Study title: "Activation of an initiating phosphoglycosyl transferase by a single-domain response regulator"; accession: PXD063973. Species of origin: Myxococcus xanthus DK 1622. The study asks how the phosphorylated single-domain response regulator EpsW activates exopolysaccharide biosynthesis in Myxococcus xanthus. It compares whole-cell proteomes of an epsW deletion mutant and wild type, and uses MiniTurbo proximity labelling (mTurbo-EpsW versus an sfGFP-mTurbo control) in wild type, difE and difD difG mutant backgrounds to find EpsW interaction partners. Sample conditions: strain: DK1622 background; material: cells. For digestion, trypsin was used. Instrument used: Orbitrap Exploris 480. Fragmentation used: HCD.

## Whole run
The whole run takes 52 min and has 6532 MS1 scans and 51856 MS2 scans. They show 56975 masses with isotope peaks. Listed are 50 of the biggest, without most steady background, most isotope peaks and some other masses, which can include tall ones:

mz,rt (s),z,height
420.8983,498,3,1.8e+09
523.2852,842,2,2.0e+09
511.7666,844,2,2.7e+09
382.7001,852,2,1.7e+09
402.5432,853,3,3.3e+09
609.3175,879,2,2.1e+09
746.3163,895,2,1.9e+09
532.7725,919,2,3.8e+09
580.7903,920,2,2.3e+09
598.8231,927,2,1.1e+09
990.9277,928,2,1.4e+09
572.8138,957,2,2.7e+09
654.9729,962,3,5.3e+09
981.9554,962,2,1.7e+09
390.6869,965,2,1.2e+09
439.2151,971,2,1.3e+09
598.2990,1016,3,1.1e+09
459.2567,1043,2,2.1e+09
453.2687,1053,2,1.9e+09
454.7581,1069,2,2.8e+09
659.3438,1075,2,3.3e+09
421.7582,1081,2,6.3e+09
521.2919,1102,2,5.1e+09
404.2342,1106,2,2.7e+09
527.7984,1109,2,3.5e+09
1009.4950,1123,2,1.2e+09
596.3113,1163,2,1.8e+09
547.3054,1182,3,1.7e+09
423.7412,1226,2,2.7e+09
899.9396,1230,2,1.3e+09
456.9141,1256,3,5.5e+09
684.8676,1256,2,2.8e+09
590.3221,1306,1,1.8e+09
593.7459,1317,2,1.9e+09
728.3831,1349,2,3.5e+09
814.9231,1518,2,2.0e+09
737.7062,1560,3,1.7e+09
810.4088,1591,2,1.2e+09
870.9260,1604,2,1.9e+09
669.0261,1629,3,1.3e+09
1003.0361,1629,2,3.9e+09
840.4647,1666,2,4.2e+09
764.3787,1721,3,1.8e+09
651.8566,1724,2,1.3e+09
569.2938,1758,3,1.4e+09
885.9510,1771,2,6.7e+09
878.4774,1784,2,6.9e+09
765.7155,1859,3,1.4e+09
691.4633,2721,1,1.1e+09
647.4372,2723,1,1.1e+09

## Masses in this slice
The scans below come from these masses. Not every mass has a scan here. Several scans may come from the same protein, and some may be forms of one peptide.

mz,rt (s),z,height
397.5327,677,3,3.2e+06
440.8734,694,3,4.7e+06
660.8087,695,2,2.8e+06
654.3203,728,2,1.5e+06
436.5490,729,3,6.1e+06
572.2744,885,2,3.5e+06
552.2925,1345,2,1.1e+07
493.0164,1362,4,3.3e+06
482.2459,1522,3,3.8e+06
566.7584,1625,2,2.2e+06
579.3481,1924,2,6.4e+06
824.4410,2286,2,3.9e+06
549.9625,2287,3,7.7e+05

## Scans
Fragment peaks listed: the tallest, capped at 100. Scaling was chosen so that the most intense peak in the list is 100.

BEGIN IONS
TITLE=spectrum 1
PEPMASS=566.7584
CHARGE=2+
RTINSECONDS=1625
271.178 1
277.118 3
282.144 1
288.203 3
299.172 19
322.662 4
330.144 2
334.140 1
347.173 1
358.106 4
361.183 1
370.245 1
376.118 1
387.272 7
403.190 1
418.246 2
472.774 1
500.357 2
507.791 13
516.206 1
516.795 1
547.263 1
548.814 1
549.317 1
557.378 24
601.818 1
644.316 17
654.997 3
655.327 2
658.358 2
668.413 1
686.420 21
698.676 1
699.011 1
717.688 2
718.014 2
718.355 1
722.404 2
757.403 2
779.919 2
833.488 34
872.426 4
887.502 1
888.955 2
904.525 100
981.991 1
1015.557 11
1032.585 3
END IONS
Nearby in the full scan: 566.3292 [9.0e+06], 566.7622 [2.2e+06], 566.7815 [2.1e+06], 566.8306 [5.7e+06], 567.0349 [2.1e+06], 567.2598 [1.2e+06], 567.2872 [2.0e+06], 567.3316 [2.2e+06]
Peptide: EMDLPWADR (90%)
Source protein: Arginine--tRNA ligase (argS, Q1D785)
What each peak is:
| m/z | ion |
|---|---|
| 322.662 | y5++ |
| 358.106 | b3-H2O |
| 361.183 | y3 |
| 376.118 | b3 |
| 547.263 | y4 |
| 644.316 | y5 |
| 757.403 | y6 |
| 872.426 | y7 |
Probable second peptide in the scan: VQAFEGIVIR (2+), giving y2 288.203, b3 299.172, y3 387.272, y4 500.357, y5 557.378, y6 686.420, y7 833.488, y8 904.525, y9 1032.585

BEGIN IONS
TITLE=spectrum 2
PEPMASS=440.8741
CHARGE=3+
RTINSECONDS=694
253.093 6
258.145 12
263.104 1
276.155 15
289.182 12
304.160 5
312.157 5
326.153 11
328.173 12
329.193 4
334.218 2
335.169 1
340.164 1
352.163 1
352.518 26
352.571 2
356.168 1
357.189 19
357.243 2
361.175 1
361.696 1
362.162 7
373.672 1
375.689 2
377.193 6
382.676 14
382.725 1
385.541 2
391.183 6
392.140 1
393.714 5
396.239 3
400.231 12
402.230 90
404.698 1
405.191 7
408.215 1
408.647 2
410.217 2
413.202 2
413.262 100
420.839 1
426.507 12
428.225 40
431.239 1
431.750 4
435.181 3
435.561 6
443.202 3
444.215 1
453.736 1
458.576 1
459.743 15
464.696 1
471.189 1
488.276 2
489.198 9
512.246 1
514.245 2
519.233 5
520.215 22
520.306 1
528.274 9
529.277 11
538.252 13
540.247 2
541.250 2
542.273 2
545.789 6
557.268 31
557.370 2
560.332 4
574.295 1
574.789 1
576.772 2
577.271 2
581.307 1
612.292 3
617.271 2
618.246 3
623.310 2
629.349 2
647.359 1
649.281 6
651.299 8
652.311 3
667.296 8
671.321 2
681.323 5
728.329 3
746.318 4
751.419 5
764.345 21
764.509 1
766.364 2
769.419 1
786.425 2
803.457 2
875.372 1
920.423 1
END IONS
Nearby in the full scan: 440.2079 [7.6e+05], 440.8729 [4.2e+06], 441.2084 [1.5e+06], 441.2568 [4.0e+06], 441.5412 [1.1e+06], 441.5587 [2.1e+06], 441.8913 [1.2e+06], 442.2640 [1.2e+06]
Peptide: RAEAEPEFDEK (99%)
Source protein: Arginine--tRNA ligase (argS, Q1D785)
What each peak is:
| m/z | ion |
|---|---|
| 258.145 | y2-H2O |
| 276.155 | y2 |
| 329.193 | a3 |
| 340.164 | b3-NH3 |
| 357.189 | b3 |
| 373.672 | y6-H2O++ |
| 382.676 | y6++ |
| 391.183 | y3 |
| 400.231 | a4 |
| 410.217 | b4-H2O |
| 428.225 | b4 |
| 489.198 | internal PEFD |
| 538.252 | y4 |
| 557.268 | b5 |
| 649.281 | y5-H2O |
| 667.296 | y5 |
| 764.345 | y6 |
| 875.372 | y7-H2O |

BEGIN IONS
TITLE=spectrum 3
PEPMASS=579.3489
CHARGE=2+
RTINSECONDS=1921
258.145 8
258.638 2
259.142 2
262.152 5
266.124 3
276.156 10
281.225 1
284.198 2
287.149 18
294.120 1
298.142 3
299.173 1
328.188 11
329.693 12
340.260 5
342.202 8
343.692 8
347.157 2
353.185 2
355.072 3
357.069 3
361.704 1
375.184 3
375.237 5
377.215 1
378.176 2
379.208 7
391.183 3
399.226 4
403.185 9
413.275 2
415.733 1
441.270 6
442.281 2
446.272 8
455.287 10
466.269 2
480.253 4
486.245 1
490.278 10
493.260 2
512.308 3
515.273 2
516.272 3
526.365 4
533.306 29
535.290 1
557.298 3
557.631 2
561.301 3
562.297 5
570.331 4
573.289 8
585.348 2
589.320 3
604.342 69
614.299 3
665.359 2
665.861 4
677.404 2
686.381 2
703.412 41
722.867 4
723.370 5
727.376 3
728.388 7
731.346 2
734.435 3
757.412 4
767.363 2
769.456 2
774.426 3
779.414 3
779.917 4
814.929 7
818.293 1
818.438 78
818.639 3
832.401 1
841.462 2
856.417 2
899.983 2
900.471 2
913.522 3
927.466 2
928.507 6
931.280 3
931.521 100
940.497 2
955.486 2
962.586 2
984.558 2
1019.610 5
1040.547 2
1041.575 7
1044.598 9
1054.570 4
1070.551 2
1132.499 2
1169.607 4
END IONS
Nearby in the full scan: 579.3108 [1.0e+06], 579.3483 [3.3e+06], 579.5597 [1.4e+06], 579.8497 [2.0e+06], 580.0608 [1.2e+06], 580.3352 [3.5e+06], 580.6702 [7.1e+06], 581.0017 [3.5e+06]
Peptide: LLLDVASALSR (99%)
Source protein: Arginine--tRNA ligase (argS, Q1D785)
What each peak is:
| m/z | ion |
|---|---|
| 258.145 | internal VAS |
| 262.152 | y2 |
| 328.188 | internal LDV |
| 340.260 | b3 |
| 342.202 | internal LLD |
| 343.692 | y7-NH3++ |
| 375.237 | y3 |
| 399.226 | internal LDVA |
| 441.270 | internal LLDV |
| 446.272 | y4 |
| 455.287 | b4 |
| 466.269 | y9++ |
| 516.272 | y5-NH3 |
| 533.306 | y5 |
| 604.342 | y6 |
| 686.381 | y7-NH3 |
| 703.412 | y7 |
| 818.438 | y8 |
| 913.522 | y9-H2O |
| 931.521 | y9 |
| 1044.598 | y10 |
Probable second peptide in the scan: HGAHLGIALDGDADRLIVVDEK (4+), giving b3 266.124, y2 276.156, y3 391.183, b4 403.185, b6 573.289, y5 589.320, b8 757.412

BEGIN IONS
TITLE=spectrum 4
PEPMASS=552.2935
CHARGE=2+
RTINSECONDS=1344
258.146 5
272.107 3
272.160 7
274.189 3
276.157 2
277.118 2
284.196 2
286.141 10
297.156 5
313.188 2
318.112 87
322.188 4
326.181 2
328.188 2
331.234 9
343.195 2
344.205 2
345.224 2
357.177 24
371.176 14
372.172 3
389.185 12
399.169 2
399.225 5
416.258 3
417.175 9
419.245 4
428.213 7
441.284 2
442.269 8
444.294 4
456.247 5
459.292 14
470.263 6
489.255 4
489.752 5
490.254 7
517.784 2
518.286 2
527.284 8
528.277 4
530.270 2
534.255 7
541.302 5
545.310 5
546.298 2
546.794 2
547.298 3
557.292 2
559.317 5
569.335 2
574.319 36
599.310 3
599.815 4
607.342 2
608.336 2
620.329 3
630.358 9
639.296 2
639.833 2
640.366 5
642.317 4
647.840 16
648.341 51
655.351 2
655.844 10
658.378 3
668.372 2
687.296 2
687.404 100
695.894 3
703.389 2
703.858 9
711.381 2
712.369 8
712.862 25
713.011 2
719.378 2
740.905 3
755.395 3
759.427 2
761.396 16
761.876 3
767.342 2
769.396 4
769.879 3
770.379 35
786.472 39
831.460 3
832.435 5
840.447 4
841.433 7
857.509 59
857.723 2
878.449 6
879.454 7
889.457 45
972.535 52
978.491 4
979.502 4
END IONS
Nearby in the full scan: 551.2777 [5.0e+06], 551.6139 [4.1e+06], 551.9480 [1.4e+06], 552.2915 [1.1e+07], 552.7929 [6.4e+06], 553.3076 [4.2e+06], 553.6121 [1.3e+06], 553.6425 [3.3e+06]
Peptide: MDAVIDQIAK (99%)
Source protein: Arginine--tRNA ligase (argS, Q1D785)
What each peak is:
| m/z | ion |
|---|---|
| 284.196 | internal AVI |
| 286.141 | internal DAV |
| 313.188 | internal QIA |
| 318.112 | b3 |
| 328.188 | internal VID |
| 331.234 | y3 |
| 344.205 | y6++ |
| 357.177 | internal IDQ |
| 399.169 | b4-H2O |
| 399.225 | internal DAVI |
| 428.213 | internal DQIA |
| 441.284 | y4-H2O |
| 442.269 | y4-NH3 |
| 456.247 | internal VIDQ |
| 459.292 | y4 |
| 470.263 | internal IDQI |
| 557.292 | y5-NH3 |
| 574.319 | y5 |
| 687.404 | y6 |
| 786.472 | y7 |
| 857.509 | y8 |
| 972.535 | y9 |

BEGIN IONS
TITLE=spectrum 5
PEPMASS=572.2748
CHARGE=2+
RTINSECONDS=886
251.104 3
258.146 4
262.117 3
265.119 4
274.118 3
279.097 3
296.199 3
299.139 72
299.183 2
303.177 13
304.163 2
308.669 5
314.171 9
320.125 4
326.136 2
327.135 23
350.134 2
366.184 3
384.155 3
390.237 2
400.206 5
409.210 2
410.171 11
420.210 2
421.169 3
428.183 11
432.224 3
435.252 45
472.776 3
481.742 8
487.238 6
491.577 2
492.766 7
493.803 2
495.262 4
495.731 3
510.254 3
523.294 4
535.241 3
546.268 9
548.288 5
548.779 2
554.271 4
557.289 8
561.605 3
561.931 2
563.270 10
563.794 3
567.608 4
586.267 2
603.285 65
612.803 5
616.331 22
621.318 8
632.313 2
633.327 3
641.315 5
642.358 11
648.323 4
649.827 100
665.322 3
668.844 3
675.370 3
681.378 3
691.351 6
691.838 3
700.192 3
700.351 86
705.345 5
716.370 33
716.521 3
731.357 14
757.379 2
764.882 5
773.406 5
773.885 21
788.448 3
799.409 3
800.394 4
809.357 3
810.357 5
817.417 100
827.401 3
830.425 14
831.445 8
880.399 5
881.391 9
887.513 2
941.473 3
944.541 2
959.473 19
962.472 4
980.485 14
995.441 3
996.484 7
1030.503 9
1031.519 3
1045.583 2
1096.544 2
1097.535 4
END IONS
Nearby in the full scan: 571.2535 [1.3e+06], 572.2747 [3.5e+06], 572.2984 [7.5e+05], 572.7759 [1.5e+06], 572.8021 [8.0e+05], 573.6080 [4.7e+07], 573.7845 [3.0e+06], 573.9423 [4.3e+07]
Peptide: YYTLGNQER (99%)
Source protein: Arginine--tRNA ligase (argS, Q1D785)
What each peak is:
| m/z | ion |
|---|---|
| 265.119 | y4-NH3++ |
| 299.139 | a2 |
| 304.163 | y2 |
| 327.135 | b2 |
| 400.206 | y7-H2O++ |
| 409.210 | y7++ |
| 410.171 | b3-H2O |
| 428.183 | b3 |
| 432.224 | y3 |
| 481.742 | y8-H2O++ |
| 546.268 | y4 |
| 563.270 | p-H2O++ |
| 586.267 | y5-NH3 |
| 603.285 | y5 |
| 716.370 | y6 |
| 799.409 | y7-H2O |
| 800.394 | y7-NH3 |
| 817.417 | y7 |
| 962.472 | y8-H2O |
| 980.485 | y8 |

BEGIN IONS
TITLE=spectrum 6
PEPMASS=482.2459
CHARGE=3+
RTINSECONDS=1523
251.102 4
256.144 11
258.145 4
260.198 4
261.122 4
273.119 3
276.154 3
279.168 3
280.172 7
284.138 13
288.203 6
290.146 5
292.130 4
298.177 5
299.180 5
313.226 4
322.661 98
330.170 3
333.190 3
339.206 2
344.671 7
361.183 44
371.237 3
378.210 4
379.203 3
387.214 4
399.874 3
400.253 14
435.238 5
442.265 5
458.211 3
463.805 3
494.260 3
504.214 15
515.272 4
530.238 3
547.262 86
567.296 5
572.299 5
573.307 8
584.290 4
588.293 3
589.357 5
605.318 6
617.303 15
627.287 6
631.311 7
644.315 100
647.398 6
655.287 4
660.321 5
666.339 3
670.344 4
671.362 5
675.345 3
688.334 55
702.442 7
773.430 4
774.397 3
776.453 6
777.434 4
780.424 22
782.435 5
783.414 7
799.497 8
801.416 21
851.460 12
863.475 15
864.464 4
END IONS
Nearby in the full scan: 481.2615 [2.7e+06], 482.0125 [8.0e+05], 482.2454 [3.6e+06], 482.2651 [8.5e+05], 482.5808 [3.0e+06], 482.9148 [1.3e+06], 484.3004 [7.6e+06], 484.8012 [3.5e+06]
Against scan 1, the neutral mass is about 312.21 Da heavier. The peaks in common include scan 1's y3, y4, y5 and y5++. Shifted by that mass: scan 1's b3 to 688.334 (b6 here).
Peptide: ALKEMDLPWADR (99%)
Source protein: Arginine--tRNA ligase (argS, Q1D785)
What each peak is:
| m/z | ion |
|---|---|
| 256.144 | internal PW-CO |
| 258.145 | internal KE |
| 273.119 | y2-NH3 |
| 284.138 | internal PW |
| 290.146 | y2 |
| 313.226 | b3 |
| 322.661 | y5++ |
| 344.671 | b6++ |
| 361.183 | y3 |
| 379.203 | y6++ |
| 442.265 | b4 |
| 504.214 | internal KEMD |
| 530.238 | y4-NH3 |
| 547.262 | y4 |
| 573.307 | b5 |
| 627.287 | y5-NH3 |
| 644.315 | y5 |
| 688.334 | b6 |
| 783.414 | b7-H2O |
| 801.416 | b7 |

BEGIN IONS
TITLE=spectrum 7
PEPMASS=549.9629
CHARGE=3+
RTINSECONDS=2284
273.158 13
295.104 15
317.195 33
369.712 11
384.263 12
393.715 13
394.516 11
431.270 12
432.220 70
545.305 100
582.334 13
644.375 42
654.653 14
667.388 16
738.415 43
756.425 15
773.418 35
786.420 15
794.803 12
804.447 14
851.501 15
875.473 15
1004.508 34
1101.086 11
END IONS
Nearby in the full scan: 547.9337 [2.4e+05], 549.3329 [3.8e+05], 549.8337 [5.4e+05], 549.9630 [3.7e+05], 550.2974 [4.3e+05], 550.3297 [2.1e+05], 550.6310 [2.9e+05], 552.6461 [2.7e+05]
Peptide: FPTLPFTAEVIDAAR (90%)
Source protein: Arginine--tRNA ligase (argS, Q1D785)
What each peak is:
| m/z | ion |
|---|---|
| 273.158 | y5++ |
| 317.195 | y3 |
| 432.220 | y4 |
| 545.305 | y5 |
| 644.375 | y6 |
| 773.418 | y7 |
| 786.420 | b7-H2O |
| 875.473 | b8 |
| 1004.508 | b9 |

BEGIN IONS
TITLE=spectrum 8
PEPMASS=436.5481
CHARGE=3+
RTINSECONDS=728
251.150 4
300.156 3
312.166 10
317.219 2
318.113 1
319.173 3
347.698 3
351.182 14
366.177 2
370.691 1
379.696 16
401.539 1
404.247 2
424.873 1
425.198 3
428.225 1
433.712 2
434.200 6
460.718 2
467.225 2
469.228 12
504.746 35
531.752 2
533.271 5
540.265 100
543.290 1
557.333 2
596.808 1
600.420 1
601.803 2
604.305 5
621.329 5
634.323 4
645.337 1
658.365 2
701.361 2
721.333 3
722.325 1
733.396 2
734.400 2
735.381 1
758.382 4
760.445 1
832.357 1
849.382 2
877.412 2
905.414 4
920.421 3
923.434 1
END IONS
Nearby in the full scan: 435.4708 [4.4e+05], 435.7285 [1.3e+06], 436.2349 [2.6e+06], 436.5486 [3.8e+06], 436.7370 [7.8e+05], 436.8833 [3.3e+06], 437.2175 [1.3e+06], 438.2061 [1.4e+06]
Peptide: DLAAAQDRYER (99%)
Source protein: Arginine--tRNA ligase (argS, Q1D785)
What each peak is:
| m/z | ion |
|---|---|
| 300.156 | b3 |
| 312.166 | y4++ |
| 425.198 | y6-NH3++ |
| 433.712 | y6++ |
| 460.718 | y7-NH3++ |
| 467.225 | y3 |
| 469.228 | y7++ |
| 504.746 | y8++ |
| 531.752 | y9-NH3++ |
| 540.265 | y9++ |
| 596.808 | y10++ |
| 721.333 | y5-NH3 |
| 849.382 | y6-NH3 |
| 920.421 | y7-NH3 |

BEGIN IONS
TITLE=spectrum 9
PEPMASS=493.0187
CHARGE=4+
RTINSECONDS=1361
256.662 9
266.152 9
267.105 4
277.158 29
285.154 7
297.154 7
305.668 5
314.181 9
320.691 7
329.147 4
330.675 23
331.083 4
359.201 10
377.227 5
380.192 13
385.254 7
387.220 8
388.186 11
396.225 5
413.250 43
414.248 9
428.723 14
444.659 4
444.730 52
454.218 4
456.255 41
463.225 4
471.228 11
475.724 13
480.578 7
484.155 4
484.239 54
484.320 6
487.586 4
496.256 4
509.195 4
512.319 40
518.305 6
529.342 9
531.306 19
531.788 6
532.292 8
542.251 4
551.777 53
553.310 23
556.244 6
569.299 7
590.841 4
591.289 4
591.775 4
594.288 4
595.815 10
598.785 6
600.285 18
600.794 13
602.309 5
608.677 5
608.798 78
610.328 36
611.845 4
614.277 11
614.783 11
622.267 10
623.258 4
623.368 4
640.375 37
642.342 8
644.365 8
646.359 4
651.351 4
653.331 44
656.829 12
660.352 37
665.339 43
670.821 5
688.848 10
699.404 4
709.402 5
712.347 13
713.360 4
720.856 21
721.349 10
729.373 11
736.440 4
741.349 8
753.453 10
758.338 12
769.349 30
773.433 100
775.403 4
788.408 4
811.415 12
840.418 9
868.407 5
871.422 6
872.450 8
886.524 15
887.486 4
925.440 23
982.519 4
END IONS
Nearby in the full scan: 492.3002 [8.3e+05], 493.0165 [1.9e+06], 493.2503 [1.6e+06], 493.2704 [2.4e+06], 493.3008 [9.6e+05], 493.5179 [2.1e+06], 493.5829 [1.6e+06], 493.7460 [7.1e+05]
Peptide: KGQVVQLNDVLDEARER (99%)
Source protein: Arginine--tRNA ligase (argS, Q1D785)
What each peak is:
| m/z | ion |
|---|---|
| 256.662 | b5++ |
| 266.152 | y4++ |
| 285.154 | internal GQV |
| 297.154 | b3-NH3 |
| 314.181 | b3 |
| 320.691 | b6++ |
| 329.147 | internal NDV |
| 330.675 | y5++ |
| 385.254 | a4 |
| 388.186 | y6++ |
| 396.225 | b4-NH3 |
| 413.250 | b4 |
| 444.730 | y7++ |
| 484.320 | a5 |
| 512.319 | b5 |
| 531.306 | y4 |
| 532.292 | b10-H2O++ |
| 551.777 | y9++ |
| 600.285 | y10-NH3++ |
| 608.798 | y10++ |
| 640.375 | b6 |
| 646.359 | b12-H2O++ |
| 656.829 | y11-NH3++ |
| 665.339 | y11++ |
| 720.856 | y12-NH3++ |
| 729.373 | y12++ |
| 736.440 | b7-NH3 |
| 753.453 | b7 |
| 758.338 | y6-NH3 |
| 871.422 | y7-NH3 |
| 982.519 | b9 |

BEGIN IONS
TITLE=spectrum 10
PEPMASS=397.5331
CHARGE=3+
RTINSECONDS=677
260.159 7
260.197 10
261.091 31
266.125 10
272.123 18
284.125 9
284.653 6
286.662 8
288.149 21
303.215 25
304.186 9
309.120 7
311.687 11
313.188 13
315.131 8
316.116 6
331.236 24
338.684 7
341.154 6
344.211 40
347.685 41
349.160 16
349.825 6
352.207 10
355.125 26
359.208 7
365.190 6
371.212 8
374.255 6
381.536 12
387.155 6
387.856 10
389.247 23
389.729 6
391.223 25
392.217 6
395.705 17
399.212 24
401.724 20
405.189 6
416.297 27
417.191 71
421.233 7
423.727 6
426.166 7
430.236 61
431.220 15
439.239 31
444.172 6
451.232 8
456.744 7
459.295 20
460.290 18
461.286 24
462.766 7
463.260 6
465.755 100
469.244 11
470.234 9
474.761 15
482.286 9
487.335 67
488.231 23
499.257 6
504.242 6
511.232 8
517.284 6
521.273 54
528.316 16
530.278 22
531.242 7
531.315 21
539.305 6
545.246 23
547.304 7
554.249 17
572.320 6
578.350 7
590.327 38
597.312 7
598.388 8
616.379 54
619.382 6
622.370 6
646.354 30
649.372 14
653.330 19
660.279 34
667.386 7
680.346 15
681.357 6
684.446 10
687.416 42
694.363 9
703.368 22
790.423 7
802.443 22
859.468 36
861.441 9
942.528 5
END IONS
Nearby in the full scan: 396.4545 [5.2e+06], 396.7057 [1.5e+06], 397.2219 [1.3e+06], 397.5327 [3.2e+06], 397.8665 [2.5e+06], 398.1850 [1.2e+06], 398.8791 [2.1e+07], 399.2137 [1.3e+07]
Peptide: not identified

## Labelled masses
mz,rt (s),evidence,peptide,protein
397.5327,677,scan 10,unlabelled,-
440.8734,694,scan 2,RAEAEPEFDEK,argS
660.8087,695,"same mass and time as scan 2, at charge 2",RAEAEPEFDEK,argS
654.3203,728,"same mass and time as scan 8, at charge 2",DLAAAQDRYER,argS
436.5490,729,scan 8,DLAAAQDRYER,argS
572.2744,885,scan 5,YYTLGNQER,argS
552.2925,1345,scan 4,MDAVIDQIAK,argS
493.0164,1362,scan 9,KGQVVQLNDVLDEARER,argS
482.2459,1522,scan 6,ALKEMDLPWADR,argS
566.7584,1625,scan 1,EMDLPWADR,argS
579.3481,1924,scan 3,LLLDVASALSR,argS
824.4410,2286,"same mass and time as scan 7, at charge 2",FPTLPFTAEVIDAAR,argS
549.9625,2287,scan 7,FPTLPFTAEVIDAAR,argS

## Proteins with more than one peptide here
- Scans 1, 2, 3, 4, 5, 6, 7, 8 and 9: 9 peptides of Arginine--tRNA ligase (argS, Q1D785). These scans cover residues 86-100, 201-211, 265-274, 313-323, 347-358, 374-390 and 512-531 of its 573 residues.